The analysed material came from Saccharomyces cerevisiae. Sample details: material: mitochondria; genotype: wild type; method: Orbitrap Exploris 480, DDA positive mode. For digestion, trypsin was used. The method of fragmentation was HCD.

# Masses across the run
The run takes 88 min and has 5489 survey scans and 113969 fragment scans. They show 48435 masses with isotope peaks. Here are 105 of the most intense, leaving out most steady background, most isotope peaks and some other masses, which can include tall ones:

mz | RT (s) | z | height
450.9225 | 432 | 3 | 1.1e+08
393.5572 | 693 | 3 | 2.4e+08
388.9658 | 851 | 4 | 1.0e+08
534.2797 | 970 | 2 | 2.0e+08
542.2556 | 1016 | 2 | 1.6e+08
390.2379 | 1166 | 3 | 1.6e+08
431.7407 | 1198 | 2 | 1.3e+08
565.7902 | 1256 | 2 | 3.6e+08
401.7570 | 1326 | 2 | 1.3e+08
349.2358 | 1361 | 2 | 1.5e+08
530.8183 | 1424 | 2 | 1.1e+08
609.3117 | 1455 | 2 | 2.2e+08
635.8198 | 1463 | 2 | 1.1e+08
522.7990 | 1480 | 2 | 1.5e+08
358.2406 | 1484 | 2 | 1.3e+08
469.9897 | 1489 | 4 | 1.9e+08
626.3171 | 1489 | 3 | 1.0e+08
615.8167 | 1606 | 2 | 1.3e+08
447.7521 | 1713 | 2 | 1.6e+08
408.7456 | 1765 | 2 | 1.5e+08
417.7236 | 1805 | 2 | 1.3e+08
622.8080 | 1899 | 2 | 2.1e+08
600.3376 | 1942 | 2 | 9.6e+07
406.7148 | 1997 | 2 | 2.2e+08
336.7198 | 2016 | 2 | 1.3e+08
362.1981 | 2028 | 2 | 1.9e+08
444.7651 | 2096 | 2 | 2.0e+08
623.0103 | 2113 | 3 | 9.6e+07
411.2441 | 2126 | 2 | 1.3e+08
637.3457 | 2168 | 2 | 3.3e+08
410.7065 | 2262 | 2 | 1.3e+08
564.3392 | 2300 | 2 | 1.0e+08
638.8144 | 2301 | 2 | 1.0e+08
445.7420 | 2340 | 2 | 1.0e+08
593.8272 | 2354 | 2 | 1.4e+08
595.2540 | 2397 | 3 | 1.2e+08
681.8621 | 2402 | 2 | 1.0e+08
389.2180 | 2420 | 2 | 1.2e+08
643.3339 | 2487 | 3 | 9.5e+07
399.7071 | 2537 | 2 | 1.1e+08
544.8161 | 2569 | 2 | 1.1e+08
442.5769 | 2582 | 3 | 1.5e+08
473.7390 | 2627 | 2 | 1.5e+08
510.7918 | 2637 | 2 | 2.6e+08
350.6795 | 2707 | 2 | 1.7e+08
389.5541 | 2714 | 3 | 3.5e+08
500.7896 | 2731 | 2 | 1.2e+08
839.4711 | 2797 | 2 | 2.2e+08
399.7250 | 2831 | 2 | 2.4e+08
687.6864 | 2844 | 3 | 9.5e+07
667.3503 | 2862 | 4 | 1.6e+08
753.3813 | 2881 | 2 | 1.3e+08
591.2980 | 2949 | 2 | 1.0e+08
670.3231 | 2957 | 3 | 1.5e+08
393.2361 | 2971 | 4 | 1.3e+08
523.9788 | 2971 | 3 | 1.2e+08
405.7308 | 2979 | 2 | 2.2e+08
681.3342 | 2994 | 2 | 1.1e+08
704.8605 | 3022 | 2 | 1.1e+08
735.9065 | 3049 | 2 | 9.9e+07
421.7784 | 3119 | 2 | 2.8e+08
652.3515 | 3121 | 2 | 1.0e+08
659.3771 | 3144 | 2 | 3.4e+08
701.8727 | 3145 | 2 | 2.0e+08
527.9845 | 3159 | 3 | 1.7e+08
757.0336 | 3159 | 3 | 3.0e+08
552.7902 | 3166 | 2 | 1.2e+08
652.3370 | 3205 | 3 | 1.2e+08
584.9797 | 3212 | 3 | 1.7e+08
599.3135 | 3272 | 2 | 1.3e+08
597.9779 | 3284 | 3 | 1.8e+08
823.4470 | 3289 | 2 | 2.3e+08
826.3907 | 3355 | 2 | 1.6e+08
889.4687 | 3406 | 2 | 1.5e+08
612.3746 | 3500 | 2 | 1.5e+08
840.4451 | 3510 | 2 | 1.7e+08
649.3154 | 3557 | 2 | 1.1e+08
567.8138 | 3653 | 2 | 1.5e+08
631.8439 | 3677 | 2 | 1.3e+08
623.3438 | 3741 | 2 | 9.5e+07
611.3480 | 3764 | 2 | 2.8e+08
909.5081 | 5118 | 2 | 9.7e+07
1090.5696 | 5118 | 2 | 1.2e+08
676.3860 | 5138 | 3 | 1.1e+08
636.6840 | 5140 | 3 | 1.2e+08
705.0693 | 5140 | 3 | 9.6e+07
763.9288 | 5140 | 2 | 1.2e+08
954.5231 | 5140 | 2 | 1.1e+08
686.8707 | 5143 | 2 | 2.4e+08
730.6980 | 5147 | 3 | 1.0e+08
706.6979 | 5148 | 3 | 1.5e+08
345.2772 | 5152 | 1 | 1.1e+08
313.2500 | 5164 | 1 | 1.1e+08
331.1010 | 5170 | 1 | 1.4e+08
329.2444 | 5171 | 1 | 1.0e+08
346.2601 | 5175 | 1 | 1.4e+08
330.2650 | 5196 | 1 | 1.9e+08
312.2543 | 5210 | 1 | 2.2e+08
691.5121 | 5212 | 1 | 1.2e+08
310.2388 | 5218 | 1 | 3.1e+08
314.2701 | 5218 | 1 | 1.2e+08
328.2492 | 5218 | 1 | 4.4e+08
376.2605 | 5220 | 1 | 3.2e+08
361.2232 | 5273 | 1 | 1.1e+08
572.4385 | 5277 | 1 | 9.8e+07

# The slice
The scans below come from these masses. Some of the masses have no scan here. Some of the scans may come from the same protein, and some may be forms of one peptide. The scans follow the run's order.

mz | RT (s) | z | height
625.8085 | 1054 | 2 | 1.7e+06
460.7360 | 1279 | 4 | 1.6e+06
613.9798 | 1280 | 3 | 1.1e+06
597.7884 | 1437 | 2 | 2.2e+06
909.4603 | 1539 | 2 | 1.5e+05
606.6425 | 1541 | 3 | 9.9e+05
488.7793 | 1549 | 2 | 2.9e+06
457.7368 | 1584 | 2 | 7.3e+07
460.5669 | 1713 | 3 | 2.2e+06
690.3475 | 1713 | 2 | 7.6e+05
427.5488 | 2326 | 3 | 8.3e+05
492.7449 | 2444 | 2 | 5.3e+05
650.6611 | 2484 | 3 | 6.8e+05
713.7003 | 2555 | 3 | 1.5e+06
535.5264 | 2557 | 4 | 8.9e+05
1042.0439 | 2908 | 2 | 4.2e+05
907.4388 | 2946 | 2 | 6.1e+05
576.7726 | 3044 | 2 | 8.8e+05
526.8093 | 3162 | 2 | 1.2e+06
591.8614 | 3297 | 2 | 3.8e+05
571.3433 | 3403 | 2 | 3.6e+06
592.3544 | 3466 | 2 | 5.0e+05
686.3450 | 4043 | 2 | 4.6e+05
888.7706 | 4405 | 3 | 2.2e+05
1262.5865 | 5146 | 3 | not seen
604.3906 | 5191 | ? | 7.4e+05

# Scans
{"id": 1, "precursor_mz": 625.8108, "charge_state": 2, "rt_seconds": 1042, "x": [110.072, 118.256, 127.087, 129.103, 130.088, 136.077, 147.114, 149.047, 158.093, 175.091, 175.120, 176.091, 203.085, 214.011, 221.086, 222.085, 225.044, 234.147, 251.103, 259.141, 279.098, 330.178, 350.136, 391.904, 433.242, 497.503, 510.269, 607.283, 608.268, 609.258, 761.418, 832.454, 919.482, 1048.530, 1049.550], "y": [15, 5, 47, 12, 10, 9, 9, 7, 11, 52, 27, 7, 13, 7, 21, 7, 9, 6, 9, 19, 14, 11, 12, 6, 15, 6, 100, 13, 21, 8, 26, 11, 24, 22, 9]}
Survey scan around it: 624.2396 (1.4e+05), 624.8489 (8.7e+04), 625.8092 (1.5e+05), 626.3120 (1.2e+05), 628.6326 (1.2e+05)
Matched peaks: 129.103 y1-H2O; 130.088 y1-NH3; 147.114 y1; 175.091 a2; 203.085 b2; 234.147 y2; 433.242 y4; 761.418 y7; 832.454 y8; 919.482 y9; 1048.530 y10
Best hit: AMESASQLAQSK 0.99
Protein: Sorting assembly machinery 37 kDa subunit (SAM37, P50110)

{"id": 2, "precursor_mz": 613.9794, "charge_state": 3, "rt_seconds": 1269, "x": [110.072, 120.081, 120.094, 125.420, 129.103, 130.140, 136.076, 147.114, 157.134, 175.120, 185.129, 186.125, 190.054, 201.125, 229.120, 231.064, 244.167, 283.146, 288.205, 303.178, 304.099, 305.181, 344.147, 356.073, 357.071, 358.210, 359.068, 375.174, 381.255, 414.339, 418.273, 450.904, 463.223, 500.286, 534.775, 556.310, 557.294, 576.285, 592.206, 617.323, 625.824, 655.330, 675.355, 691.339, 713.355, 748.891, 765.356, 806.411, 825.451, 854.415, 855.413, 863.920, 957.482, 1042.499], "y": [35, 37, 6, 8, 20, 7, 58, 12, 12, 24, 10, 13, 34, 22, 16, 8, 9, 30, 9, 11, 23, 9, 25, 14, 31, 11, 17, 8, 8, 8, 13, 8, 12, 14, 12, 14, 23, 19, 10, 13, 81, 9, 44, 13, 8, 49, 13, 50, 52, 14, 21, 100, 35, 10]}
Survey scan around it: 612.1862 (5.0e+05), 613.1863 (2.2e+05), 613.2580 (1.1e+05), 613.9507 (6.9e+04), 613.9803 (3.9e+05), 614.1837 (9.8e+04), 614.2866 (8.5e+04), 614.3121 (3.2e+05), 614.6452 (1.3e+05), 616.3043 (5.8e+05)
Matched peaks: 110.072 imm. H; 120.081 imm. F; 175.120 y1; 201.125 a2; 229.120 b2; 231.064 internal-DD; 303.178 y2; 344.147 b3; 557.294 y9(2+); 576.285 y14(3+); 625.824 y10(2+); 675.355 y11(2+); 748.891 y12(2+); 806.411 y13(2+); 855.413 y14-NH3(2+); 863.920 y14(2+); 957.482 y8
Best hit: IDDFVHRPSNNLEQR 0.99
Protein: Sorting assembly machinery 37 kDa subunit (SAM37, P50110)

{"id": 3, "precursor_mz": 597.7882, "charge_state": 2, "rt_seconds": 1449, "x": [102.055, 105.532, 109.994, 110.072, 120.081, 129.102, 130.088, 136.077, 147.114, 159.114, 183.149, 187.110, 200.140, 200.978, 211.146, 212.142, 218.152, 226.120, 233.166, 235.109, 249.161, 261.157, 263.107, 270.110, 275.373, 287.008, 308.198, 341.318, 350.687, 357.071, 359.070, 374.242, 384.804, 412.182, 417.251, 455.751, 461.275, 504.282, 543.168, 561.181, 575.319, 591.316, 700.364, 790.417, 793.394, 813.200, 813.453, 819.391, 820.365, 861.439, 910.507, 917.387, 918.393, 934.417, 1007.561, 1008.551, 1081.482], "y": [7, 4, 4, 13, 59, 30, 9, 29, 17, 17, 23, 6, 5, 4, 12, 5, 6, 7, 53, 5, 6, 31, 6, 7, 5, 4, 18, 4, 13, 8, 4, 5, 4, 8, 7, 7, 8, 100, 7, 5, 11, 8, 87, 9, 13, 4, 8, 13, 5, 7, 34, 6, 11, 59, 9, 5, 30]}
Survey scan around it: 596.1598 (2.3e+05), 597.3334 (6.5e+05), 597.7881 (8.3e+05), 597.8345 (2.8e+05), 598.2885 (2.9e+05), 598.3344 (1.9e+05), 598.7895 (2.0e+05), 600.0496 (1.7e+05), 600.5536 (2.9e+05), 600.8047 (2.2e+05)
Matched peaks: 102.055 imm. E; 120.081 imm. F; 129.102 y1-H2O; 130.088 y1-NH3; 147.114 y1; 233.166 a2; 261.157 b2; 374.242 y3; 461.275 y4; 575.319 y5; 819.391 y7; 917.387 b8-NH3; 934.417 b8; 1081.482 y9
Best hit: IFDEDNSINK 0.99
Protein: Mitochondrial translation factor 2 (MTF2, P10849)
Looks chimeric with: SVPPIPADQAAK, 2+, precursor 597.33. Ions: 187.110 b2; 218.152 y2; 417.251 y4; 700.364 y7; 813.453 y8; 910.507 y9; 1007.561 y10

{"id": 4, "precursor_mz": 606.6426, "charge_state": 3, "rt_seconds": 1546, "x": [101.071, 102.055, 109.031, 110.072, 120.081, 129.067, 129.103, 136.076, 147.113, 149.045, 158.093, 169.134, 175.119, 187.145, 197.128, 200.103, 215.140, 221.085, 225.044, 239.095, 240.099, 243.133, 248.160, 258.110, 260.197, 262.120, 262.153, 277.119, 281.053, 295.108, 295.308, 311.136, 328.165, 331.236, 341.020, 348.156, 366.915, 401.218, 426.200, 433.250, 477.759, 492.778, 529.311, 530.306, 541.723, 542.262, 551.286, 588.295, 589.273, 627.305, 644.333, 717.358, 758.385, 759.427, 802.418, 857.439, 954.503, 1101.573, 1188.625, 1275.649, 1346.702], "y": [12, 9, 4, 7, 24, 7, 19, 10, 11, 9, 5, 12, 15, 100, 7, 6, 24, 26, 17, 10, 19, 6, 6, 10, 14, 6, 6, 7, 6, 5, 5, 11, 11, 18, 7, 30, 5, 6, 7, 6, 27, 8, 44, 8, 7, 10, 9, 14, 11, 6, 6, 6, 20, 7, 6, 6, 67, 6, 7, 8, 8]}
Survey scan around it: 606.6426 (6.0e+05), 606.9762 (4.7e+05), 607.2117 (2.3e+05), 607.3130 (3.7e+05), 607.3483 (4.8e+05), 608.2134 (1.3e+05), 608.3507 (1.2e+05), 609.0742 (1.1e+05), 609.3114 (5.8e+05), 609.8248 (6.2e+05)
Matched peaks: 101.071 imm. Q; 102.055 imm. E; 120.081 imm. F; 129.103 y1-H2O; 147.113 y1; 187.145 a2; 197.128 b2-H2O; 200.103 internal-QA; 215.140 b2; 240.099 internal-EQ-H2O; 243.133 internal-IE; 258.110 internal-EQ; 426.200 internal-PVND; 477.759 y8(2+); 529.311 y4; 551.286 y9(2+); 627.305 y5-NH3; 644.333 y5; 758.385 y6; 857.439 y7; 954.503 y8; 1101.573 y9; 1275.649 y11
Best hit: TIEQASSFPVNDPERK 0.99
Protein: External NADH-ubiquinone oxidoreductase 2, mitochondrial (NDE2, Q07500)

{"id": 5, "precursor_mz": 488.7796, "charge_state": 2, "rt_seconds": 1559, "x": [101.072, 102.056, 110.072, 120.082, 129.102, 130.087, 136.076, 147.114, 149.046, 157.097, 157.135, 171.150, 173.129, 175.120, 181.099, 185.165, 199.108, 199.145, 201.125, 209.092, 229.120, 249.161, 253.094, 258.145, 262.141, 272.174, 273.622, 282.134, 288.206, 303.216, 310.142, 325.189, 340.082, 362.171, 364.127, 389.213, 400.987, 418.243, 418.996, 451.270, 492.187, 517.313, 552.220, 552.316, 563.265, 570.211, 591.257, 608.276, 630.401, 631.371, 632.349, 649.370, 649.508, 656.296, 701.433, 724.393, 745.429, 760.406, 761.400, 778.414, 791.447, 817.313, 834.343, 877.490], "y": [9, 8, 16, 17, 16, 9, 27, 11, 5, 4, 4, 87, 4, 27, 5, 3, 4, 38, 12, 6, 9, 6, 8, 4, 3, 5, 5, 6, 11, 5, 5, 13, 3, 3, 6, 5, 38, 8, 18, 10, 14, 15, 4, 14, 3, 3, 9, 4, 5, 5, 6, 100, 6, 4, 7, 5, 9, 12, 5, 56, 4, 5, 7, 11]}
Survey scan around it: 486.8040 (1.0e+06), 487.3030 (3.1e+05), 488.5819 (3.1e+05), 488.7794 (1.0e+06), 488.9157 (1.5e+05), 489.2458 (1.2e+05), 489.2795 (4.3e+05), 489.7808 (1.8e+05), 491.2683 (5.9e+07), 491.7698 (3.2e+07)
Matched peaks: 102.056 imm. E; 136.076 imm. Y; 171.150 a2; 175.120 y1; 181.099 internal-PT-H2O; 199.108 internal-PT; 199.145 b2; 201.125 internal-VE-CO; 229.120 internal-VE; 288.206 y2; 325.189 y5(2+); 362.171 internal-PTY; 451.270 y3; 552.316 y4; 632.349 y5-NH3; 649.370 y5; 760.406 y6-H2O; 778.414 y6; 877.490 y7
Best hit: VVEPTYIR 0.99
Protein: External NADH-ubiquinone oxidoreductase 2, mitochondrial (NDE2, Q07500)

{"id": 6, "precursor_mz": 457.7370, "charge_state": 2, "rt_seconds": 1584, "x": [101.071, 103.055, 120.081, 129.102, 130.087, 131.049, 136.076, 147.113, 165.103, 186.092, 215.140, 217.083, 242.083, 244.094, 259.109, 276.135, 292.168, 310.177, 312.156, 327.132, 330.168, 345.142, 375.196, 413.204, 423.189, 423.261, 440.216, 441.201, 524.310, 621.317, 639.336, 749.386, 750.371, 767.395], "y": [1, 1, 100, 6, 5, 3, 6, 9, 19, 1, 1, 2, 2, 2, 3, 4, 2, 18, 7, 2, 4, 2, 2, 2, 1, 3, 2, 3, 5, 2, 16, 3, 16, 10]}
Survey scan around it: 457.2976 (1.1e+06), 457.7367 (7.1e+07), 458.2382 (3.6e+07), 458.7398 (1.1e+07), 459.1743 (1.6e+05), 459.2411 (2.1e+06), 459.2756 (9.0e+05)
Matched peaks: 101.071 imm. Q; 120.081 imm. F; 129.102 y1-H2O; 130.087 y1-NH3; 136.076 imm. Y; 147.113 y1; 215.140 internal-TL; 217.083 internal-DT; 244.094 internal-QD; 259.109 b2-NH3; 276.135 b2; 292.168 y2-H2O; 310.177 y2; 312.156 internal-DTL-H2O; 327.132 internal-QDT-H2O; 330.168 internal-DTL; 345.142 internal-QDT; 375.196 y6-H2O(2+); 423.261 y3; 524.310 y4; 639.336 y5; 749.386 y6-H2O; 750.371 y6-NH3; 767.395 y6
Best hit: FQDTLYK 0.99
Protein: Cytochrome b-c1 complex subunit 10, mitochondrial (QCR10, P37299)

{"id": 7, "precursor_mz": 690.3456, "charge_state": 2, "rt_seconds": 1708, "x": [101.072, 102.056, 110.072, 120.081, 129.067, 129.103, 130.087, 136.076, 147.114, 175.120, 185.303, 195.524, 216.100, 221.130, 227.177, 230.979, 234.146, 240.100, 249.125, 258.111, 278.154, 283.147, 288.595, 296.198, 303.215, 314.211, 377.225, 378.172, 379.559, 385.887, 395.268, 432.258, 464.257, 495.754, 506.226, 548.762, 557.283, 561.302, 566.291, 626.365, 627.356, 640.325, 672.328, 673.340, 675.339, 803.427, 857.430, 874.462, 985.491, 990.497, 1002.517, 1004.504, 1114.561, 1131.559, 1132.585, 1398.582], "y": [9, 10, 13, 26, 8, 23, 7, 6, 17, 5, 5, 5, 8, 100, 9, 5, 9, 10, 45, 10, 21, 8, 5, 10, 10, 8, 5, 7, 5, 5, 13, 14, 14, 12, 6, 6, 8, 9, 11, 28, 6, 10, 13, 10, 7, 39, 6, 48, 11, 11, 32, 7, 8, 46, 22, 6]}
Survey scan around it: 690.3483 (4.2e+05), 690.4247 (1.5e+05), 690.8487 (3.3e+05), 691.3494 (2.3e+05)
Matched peaks: 101.072 imm. Q; 102.056 imm. E; 120.081 imm. F; 129.103 y1-H2O; 130.087 y1-NH3; 147.114 y1; 221.130 a2; 240.100 internal-EQ-H2O; 249.125 b2; 258.111 internal-EQ; 303.215 y2; 378.172 b3; 432.258 y3; 506.226 b4; 557.283 y9-H2O(2+); 561.302 y4; 566.291 y9(2+); 672.328 b6-H2O; 803.427 y6; 857.430 y7-NH3; 874.462 y7; 985.491 y8-NH3; 1002.517 y8; 1131.559 y9
Best hit: TFEQALEEERK 0.99
Protein: Mitochondrial translation factor 2 (MTF2, P10849)

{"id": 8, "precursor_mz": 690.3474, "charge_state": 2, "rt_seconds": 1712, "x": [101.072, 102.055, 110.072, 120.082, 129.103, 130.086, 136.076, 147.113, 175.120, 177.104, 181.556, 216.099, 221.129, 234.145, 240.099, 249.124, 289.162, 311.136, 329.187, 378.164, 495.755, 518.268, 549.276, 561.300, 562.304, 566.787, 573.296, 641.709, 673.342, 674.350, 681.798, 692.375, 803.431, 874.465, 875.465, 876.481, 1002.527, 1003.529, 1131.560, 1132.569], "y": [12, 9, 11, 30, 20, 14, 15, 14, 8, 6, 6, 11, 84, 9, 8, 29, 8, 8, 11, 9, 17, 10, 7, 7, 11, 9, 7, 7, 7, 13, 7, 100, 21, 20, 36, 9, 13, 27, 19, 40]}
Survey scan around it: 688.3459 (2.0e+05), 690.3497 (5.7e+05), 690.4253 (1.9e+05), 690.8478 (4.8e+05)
Same precursor as scan 7 and at about the same time. The peaks in common include scan 7's b2, b3, y1, y4, y6, y7, y8 and y9.
Matched peaks: 101.072 imm. Q; 102.055 imm. E; 120.082 imm. F; 129.103 y1-H2O; 130.086 y1-NH3; 147.113 y1; 221.129 a2; 249.124 b2; 378.164 b3; 561.300 y4; 803.431 y6; 874.465 y7; 1002.527 y8; 1131.560 y9
Best hit: TFEQALEEERK 0.99
Protein: Mitochondrial translation factor 2 (MTF2, P10849)

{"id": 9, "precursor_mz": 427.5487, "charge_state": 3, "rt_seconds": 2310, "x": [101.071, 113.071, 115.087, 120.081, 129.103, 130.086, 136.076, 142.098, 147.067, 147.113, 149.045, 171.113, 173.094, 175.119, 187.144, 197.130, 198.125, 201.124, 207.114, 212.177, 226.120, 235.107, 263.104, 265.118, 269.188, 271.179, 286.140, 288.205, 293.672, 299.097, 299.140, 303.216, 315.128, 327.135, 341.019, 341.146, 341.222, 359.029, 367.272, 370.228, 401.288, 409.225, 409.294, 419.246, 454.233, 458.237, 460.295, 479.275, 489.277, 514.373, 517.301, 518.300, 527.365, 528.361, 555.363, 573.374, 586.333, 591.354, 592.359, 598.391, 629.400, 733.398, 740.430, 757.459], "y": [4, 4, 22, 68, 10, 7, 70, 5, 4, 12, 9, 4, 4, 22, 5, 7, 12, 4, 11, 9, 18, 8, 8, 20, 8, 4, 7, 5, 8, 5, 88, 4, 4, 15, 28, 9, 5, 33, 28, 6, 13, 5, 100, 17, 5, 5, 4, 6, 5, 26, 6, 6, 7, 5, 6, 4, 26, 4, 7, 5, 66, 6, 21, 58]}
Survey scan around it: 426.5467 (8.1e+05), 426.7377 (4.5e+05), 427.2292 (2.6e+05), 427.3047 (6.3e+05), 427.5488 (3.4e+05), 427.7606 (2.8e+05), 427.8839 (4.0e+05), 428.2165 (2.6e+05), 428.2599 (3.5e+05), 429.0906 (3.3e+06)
Matched peaks: 120.081 imm. F; 129.103 y1-H2O; 130.086 y1-NH3; 147.113 y1; 171.113 b2; 286.140 b3; 293.672 y5(2+); 303.216 y2; 489.277 y4; 586.333 y5; 733.398 y6
Best hit: LGDFDFPADRK 0.90
Protein: Mitochondrial translation factor 2 (MTF2, P10849)

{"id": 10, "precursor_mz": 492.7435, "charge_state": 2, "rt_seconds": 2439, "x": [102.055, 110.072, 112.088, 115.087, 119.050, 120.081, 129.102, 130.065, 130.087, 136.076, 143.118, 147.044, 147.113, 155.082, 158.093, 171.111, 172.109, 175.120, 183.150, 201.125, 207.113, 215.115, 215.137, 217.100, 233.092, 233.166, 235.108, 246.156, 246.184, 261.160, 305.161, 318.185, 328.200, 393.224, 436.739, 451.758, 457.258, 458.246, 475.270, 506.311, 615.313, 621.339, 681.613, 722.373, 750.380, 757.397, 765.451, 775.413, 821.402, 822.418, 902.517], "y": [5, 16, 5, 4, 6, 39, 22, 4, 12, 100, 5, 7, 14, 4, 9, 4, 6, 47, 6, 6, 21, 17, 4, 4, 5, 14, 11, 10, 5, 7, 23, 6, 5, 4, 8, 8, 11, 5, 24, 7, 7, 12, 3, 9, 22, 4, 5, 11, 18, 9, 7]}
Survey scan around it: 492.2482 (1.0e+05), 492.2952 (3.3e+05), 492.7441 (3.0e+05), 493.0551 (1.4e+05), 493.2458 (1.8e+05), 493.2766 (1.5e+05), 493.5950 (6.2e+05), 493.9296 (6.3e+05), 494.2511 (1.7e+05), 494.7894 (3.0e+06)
Matched peaks: 102.055 imm. E; 112.088 imm. R-NH3; 120.081 imm. F; 136.076 imm. Y; 158.093 y1-NH3; 175.120 y1; 207.113 a2; 217.100 b2-H2O; 233.166 internal-LF-CO; 235.108 b2; 246.156 y2; 261.160 internal-LF; 393.224 y3; 506.311 y4; 621.339 y5; 750.380 y6
Best hit: YAEDLFAR 0.99
Protein: External NADH-ubiquinone oxidoreductase 2, mitochondrial (NDE2, Q07500)

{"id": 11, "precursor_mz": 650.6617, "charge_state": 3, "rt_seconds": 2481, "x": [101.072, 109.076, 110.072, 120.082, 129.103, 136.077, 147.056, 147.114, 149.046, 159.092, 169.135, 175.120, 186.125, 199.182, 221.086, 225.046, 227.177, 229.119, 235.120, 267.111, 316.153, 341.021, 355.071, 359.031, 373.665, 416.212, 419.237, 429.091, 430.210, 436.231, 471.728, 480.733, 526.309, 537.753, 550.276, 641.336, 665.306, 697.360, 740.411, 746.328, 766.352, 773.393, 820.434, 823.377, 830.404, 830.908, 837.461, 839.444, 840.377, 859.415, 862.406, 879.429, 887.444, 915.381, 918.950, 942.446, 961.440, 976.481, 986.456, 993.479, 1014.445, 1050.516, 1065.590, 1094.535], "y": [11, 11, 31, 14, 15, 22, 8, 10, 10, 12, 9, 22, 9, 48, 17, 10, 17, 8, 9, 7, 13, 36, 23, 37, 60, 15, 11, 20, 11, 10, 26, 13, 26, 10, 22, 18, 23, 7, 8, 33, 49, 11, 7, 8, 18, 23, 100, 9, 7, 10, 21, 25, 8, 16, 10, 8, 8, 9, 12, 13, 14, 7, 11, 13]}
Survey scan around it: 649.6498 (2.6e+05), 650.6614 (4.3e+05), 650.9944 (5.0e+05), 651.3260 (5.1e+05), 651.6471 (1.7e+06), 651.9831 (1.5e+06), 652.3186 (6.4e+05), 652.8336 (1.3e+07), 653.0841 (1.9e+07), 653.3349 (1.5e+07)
Matched peaks: 110.072 imm. H; 175.120 y1; 199.182 a2; 227.177 b2; 316.153 internal-VDT; 419.237 y7(2+); 526.309 y4; 641.336 y5; 740.411 y6; 820.434 y7-NH3; 830.404 y15-CH4SO(2+); 830.908 y15-CH4SO(2+) M+1; 837.461 y7; 862.406 y15(2+); 879.429 b16-H2O(2+); 915.381 b8; 918.950 y16(2+); 986.456 a9; 1014.445 b9
Best hit: LLDTDTSM[+15.9949]VVPVDTHIR and a sodium ion in place of a proton (+21.982 Da), position not fixed by the fragments 0.90
Protein: Cytochrome c oxidase subunit 2 (COX2, P00410)

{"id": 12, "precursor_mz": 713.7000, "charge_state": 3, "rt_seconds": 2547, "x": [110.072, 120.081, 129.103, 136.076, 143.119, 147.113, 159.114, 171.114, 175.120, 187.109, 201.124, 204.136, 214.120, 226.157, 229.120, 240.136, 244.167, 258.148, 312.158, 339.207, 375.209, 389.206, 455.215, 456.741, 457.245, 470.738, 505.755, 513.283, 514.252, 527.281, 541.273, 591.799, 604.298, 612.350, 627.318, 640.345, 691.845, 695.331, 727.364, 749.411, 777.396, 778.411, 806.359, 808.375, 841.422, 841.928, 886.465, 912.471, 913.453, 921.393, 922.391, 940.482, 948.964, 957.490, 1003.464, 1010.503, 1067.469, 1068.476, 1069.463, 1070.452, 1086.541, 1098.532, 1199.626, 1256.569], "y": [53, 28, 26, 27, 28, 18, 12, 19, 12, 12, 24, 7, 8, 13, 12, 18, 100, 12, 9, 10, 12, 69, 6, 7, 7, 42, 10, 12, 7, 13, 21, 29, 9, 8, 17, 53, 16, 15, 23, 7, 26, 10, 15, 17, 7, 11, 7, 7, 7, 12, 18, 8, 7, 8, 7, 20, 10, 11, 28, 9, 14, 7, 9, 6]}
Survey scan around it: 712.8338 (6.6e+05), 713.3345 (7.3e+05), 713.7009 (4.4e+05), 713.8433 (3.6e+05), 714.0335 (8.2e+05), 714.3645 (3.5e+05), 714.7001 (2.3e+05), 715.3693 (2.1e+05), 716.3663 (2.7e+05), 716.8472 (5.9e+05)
Matched peaks: 110.072 imm. H; 129.103 y1-H2O; 136.076 imm. Y; 147.113 y1; 226.157 y2-H2O; 244.167 y2; 312.158 b6-NH3(2+); 389.206 b7(2+); 470.738 b8(2+); 513.283 a5; 527.281 b9(2+); 541.273 b5; 591.799 b10(2+); 612.350 a6; 627.318 b11(2+); 640.345 b6; 691.845 b12(2+); 727.364 b13(2+); 749.411 a7; 777.396 b7; 841.422 b15(2+); 841.928 b15(2+) M+1; 886.465 y8; 912.471 a8; 940.482 b8; 957.490 y9; 1086.541 y10; 1199.626 y11
Best hit: RTPGEVHYIEAEALDVDPK 0.99
Protein: External NADH-ubiquinone oxidoreductase 2, mitochondrial (NDE2, Q07500)
Looks chimeric with: DLTSPDAQAAFYK, 2+, precursor 713.85. Ions: 229.120 b2; 457.245 y3; 514.252 b5; 913.453 y8; 1010.503 y9

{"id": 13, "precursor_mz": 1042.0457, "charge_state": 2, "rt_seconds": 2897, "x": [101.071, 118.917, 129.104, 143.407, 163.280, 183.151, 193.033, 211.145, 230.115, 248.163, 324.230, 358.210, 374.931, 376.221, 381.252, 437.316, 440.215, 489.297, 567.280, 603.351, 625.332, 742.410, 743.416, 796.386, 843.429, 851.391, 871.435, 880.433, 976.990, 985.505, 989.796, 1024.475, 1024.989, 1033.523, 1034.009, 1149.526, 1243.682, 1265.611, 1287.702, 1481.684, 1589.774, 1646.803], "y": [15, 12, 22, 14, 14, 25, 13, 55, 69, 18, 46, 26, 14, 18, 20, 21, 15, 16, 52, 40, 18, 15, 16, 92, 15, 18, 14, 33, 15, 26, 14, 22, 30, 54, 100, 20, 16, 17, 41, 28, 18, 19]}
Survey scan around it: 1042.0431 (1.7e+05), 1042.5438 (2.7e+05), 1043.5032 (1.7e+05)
Matched peaks: 183.151 a2; 211.145 b2; 230.115 y2; 324.230 b3; 358.210 y3; 381.252 internal-PLLG; 437.316 b4; 567.280 internal-PPEDK; 796.386 y7; 871.435 y16-H2O(2+); 880.433 y16(2+); 976.990 y18-NH3(2+); 985.505 y18(2+); 1033.523 prec-NH3(2+); 1149.526 y10; 1287.702 b12
Best hit: IPLLGPTLEDHTPPEDKPN 0.99
Protein: Cytochrome b-c1 complex subunit 10, mitochondrial (QCR10, P37299)

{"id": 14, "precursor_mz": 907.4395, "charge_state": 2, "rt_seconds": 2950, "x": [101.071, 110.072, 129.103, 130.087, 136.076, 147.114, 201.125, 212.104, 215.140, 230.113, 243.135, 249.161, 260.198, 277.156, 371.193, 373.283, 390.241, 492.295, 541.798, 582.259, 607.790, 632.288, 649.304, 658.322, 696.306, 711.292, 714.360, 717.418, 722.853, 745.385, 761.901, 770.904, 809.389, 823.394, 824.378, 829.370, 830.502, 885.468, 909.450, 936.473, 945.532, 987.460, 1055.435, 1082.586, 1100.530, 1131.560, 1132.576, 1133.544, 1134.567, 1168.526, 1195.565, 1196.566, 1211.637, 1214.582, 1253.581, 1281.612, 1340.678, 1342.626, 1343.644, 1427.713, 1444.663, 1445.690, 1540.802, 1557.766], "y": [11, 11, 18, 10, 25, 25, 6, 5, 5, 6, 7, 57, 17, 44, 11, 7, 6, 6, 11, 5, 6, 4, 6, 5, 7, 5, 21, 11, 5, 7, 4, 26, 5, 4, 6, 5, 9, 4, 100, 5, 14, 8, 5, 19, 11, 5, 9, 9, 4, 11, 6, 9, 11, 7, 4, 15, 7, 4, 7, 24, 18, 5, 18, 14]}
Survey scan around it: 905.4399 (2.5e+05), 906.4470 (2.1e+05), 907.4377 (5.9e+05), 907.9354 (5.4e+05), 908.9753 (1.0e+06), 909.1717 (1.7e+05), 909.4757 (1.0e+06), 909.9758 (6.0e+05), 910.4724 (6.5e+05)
Matched peaks: 101.071 imm. Q; 129.103 y1-H2O; 130.087 y1-NH3; 147.114 y1; 215.140 a2; 243.135 b2; 371.193 b3; 582.259 y5; 658.322 b6-H2O; 696.306 y6; 745.385 y7-CH4SO; 809.389 y7; 1195.565 y11; 1342.626 y12
Best hit: LEQTFGSELLNSM[+15.9949]SNK 0.90
Protein: Sorting assembly machinery 37 kDa subunit (SAM37, P50110)

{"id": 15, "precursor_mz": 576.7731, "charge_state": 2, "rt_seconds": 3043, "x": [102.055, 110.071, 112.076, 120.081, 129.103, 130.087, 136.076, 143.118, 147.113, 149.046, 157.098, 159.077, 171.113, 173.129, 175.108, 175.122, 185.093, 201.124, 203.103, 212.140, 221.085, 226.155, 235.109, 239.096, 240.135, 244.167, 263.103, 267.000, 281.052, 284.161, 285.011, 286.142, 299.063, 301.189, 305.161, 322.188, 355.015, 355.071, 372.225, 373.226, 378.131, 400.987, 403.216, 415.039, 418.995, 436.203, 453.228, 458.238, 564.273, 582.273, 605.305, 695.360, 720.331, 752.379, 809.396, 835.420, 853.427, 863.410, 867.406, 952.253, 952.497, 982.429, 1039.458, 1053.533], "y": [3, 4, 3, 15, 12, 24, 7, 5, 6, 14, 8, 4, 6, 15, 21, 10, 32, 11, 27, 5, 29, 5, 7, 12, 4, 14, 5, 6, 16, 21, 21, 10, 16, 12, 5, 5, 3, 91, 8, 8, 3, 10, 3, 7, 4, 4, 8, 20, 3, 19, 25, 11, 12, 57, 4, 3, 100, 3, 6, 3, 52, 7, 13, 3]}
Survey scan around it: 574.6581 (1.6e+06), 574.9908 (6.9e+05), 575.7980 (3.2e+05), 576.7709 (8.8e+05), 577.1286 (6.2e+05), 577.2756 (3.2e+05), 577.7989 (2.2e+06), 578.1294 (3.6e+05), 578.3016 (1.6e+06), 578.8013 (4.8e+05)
Relative to scan 9, this peptide measures about 128.09 Da lighter. Shared peaks include that scan's b2 and b3. Moved by the same mass: scan 9's y2 to 175.122 (y1 here), y5 to 458.238 (y4 here), y6 to 605.305 (y5 here).
Matched peaks: 120.081 imm. F; 143.118 a2; 171.113 b2; 175.122 y1; 286.142 b3; 458.238 y4; 605.305 y5; 720.331 y6; 863.410 b8; 867.406 y7; 982.429 y8; 1039.458 y9
Best hit: LGDFDFPADR 0.90
Protein: Mitochondrial translation factor 2 (MTF2, P10849)

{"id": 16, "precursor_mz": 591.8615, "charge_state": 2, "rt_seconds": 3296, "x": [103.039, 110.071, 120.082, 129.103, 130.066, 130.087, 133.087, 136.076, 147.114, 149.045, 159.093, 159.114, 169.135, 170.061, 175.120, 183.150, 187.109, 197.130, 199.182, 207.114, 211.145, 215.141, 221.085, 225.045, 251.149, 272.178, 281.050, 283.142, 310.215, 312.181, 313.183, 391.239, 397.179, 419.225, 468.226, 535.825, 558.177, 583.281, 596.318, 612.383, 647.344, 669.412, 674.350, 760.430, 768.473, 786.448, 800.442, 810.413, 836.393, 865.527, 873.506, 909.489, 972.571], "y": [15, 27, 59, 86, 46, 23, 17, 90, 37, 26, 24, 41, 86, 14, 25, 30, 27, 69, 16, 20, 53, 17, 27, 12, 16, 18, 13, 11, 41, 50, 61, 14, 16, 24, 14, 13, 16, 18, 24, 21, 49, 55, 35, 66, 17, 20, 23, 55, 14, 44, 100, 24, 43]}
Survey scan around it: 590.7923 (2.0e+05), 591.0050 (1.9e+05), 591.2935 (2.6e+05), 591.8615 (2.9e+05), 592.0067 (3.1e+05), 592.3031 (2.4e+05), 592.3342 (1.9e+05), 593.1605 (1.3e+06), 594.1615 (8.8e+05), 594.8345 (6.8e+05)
Matched peaks: 129.103 y1-H2O; 130.087 y1-NH3; 147.114 y1; 183.150 a2; 211.145 b2; 310.215 b3; 419.225 y4; 647.344 y6; 760.430 y7; 873.506 y8; 972.571 y9
Best hit: LPVLILDNGTK 0.99
Protein: Sorting assembly machinery 37 kDa subunit (SAM37, P50110)

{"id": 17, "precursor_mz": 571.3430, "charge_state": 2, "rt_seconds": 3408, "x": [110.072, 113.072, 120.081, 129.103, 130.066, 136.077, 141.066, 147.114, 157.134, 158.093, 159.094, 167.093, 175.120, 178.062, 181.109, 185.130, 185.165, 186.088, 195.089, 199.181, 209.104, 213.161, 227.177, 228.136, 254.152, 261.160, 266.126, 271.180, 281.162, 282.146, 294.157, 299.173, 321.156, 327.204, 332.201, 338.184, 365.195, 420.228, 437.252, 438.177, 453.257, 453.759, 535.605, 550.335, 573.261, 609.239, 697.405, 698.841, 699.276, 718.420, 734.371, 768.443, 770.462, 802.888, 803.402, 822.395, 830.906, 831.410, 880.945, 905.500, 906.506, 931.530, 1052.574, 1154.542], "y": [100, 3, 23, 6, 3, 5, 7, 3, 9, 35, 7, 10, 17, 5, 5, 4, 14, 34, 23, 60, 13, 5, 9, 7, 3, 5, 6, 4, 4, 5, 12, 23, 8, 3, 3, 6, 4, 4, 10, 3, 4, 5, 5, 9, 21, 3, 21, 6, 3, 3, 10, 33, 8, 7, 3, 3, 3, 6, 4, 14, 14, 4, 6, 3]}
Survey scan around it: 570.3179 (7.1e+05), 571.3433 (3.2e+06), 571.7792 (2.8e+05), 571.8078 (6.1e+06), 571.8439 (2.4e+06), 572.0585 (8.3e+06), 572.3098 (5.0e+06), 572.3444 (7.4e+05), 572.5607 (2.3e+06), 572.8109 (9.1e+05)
Matched peaks: 129.103 y1-H2O; 147.114 y1; 159.094 imm. W; 185.165 a2; 213.161 b2; 261.160 y2; 327.204 b3
Best hit: IVNVGVLWNK 0.90
Protein: Mitochondrial translation factor 2 (MTF2, P10849)
Looks chimeric with: LINAIVGHAGDGNFHAFIVYR, 4+, precursor 571.81. Ions: 175.120 y1; 227.177 b2; 338.184 y2; 437.252 y3; 550.335 y4; 697.405 y5; 768.443 y6; 905.500 y7; 1052.574 y8

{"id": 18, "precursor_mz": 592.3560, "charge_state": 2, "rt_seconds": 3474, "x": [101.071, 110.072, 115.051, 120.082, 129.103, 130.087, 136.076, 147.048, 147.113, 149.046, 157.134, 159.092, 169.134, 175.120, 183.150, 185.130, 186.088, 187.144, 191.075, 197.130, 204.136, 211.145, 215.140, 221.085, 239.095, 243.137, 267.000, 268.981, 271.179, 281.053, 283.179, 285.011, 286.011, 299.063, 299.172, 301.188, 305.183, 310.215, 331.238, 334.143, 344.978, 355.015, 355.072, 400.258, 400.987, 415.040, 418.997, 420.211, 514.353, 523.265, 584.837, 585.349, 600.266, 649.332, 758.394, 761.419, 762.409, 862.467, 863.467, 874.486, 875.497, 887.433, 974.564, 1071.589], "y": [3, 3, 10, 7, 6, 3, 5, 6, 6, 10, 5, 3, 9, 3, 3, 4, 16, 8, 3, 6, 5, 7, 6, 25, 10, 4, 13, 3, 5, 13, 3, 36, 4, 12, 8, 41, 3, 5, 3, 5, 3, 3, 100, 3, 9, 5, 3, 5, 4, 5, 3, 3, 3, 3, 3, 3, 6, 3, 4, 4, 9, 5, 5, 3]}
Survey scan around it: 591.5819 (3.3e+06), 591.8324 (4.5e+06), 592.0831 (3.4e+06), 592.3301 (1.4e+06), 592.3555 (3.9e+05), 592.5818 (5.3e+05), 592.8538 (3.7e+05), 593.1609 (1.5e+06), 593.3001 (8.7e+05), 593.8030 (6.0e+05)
Matched peaks: 129.103 y1-H2O; 130.087 y1-NH3; 147.113 y1; 183.150 a2; 211.145 b2; 305.183 y3; 310.215 b3; 420.211 y4; 874.486 y8
Best hit: LPVLILDN[+0.9840]GTK 0.50
Protein: Sorting assembly machinery 37 kDa subunit (SAM37, P50110), if the peptide is right

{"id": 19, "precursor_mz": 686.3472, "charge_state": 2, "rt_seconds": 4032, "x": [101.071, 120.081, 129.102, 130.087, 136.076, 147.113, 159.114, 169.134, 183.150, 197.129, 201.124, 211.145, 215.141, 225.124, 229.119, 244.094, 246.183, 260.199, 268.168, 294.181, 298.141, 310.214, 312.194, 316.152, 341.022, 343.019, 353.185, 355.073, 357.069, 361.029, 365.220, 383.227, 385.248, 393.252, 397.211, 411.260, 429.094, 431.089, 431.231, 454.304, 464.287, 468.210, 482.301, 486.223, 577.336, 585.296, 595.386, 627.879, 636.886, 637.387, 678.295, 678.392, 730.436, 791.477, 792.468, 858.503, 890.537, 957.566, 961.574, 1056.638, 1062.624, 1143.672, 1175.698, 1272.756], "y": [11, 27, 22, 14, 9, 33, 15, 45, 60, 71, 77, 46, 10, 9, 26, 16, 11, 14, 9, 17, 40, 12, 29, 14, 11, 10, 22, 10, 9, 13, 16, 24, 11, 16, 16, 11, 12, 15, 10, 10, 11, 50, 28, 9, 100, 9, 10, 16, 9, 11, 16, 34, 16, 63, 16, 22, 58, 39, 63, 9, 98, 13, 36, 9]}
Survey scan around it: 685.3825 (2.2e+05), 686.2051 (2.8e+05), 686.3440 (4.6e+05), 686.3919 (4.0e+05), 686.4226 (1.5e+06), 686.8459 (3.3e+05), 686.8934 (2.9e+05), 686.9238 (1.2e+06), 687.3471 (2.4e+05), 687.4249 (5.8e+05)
Matched peaks: 101.071 imm. Q; 129.102 y1-H2O; 130.087 y1-NH3; 147.113 y1; 197.129 a2; 225.124 b2; 353.185 b3; 468.210 b4
Best hit: [-17.0265]-QLQDLLSSENNK 0.90
Protein: Altered inheritance of mitochondria protein 11 (AIM11, P87275)
Looks chimeric with: VPLTAVLTPSFVK, 2+, precursor 686.42. Ions: 246.183 y2; 310.214 b3; 393.252 y3; 411.260 b4; 482.301 b5; 577.336 y5; 890.537 y8; 961.574 y9; 1062.624 y10; 1175.698 y11; 1272.756 y12

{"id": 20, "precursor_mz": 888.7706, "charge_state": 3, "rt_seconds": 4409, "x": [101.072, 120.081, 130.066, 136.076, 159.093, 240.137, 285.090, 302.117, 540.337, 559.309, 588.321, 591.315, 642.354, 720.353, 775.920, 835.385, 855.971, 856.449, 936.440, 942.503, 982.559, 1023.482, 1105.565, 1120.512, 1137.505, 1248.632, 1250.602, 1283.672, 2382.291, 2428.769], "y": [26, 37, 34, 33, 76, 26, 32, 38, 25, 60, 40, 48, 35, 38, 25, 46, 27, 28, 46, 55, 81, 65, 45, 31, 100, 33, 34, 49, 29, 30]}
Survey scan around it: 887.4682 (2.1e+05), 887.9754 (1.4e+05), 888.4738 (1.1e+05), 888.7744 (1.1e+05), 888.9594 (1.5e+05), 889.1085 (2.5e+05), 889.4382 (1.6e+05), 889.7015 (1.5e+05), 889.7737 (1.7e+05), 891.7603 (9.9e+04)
Matched peaks: 101.072 imm. Q; 159.093 imm. W; 302.117 internal-WD; 591.315 y5; 720.353 y6; 835.385 y7; 936.440 y8; 982.559 b8; 1023.482 y9; 1137.505 y10; 1250.602 y11; 1283.672 b10
Best hit: KLQIEQLEWDMLNSTDETEVSR 0.90
Protein: External NADH-ubiquinone oxidoreductase 2, mitochondrial (NDE2, Q07500)

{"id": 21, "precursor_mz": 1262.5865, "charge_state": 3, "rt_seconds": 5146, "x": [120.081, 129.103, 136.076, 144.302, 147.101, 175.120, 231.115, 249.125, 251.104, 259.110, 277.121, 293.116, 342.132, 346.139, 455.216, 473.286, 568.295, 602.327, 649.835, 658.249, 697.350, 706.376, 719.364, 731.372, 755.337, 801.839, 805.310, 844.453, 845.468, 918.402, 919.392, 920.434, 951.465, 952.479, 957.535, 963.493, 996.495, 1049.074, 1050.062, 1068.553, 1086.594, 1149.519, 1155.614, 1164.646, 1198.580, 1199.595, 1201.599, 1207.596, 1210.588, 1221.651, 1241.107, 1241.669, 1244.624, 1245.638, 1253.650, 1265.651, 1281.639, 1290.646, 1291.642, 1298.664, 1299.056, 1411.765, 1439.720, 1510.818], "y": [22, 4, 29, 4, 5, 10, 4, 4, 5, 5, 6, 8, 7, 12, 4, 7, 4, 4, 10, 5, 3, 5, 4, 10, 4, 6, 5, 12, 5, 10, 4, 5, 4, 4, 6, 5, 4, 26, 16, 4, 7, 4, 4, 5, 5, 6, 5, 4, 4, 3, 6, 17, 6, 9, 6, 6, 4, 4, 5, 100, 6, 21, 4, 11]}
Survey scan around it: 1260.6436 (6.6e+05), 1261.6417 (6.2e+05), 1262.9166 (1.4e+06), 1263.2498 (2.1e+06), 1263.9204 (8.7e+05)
Matched peaks: 120.081 imm. F; 136.076 imm. Y; 175.120 y1; 249.125 internal-EF-CO; 251.104 internal-YS; 259.110 internal-EF-H2O; 277.121 internal-EF; 293.116 b2; 342.132 internal-PDE; 455.216 internal-IPDE; 473.286 y4; 602.327 y5; 649.835 y11(2+); 706.376 y12(2+); 731.372 y6; 805.310 b6; 844.453 y7; 918.402 b7; 957.535 y8; 1068.553 y9-H2O; 1086.594 y9; 1201.599 y10; 1281.639 y11-NH3; 1298.664 y11; 1411.765 y12; 1510.818 y13
Best hit: YEYSDFINDSGETVEFESYVIPDELLEEGQLR 0.90
Protein: Cytochrome c oxidase subunit 2 (COX2, P00410)

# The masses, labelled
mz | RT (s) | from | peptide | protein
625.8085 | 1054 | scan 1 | AMESASQLAQSK | SAM37
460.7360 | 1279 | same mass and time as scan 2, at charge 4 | IDDFVHRPSNNLEQR | SAM37
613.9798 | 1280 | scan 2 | IDDFVHRPSNNLEQR | SAM37
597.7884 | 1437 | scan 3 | IFDEDNSINK | MTF2
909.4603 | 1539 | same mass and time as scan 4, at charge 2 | TIEQASSFPVNDPERK | NDE2
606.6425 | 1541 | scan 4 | TIEQASSFPVNDPERK | NDE2
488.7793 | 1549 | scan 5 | VVEPTYIR | NDE2
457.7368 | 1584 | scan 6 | FQDTLYK | QCR10
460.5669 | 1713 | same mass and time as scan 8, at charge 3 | TFEQALEEERK | MTF2
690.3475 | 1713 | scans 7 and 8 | TFEQALEEERK | MTF2
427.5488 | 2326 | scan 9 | LGDFDFPADRK | MTF2
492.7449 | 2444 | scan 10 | YAEDLFAR | NDE2
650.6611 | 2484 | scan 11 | LLDTDTSM[+15.9949]VVPVDTHIR and a sodium ion in place of a proton (+21.982 Da), position not fixed by the fragments | COX2
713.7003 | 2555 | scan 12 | RTPGEVHYIEAEALDVDPK | NDE2
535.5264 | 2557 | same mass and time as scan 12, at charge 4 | RTPGEVHYIEAEALDVDPK | NDE2
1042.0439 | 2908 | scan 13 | IPLLGPTLEDHTPPEDKPN | QCR10
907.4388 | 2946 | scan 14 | LEQTFGSELLNSM[+15.9949]SNK | SAM37
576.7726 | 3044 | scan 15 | LGDFDFPADR | MTF2
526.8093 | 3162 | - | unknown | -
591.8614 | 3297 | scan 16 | LPVLILDNGTK | SAM37
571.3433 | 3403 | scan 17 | IVNVGVLWNK | MTF2
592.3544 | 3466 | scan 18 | LPVLILDN[+0.9840]GTK (only a guess) | SAM37, if the peptide is right
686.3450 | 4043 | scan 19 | [-17.0265]-QLQDLLSSENNK | AIM11
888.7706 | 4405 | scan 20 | KLQIEQLEWDMLNSTDETEVSR | NDE2
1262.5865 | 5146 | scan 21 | YEYSDFINDSGETVEFESYVIPDELLEEGQLR | COX2
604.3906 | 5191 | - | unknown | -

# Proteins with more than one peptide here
- Scans 1, 2, 14 and 16: 4 peptides of Sorting assembly machinery 37 kDa subunit (SAM37, P50110). These scans cover residues 60-70, 189-200 and 275-305 of its 327 residues. Scan 18 may belong here too.
- Scans 3, 7, 8, 9, 15 and 17: 5 peptides of Mitochondrial translation factor 2 (MTF2, P10849). These scans cover residues 45-55, 154-163, 294-304 and 407-416 of its 440 residues.
- Scans 4, 5, 10, 12 and 20: 5 peptides of External NADH-ubiquinone oxidoreductase 2, mitochondrial (NDE2, Q07500). These scans cover residues 161-179, 242-257, 319-326, 339-346 and 438-459 of its 545 residues.
- Scans 6 and 13: 2 peptides of Cytochrome b-c1 complex subunit 10, mitochondrial (QCR10, P37299). These scans cover residues 51-57 and 59-77 of its 77 residues.
- Scans 11 and 21: 2 peptides of Cytochrome c oxidase subunit 2 (COX2, P00410). These scans cover residues 128-176 of its 251 residues.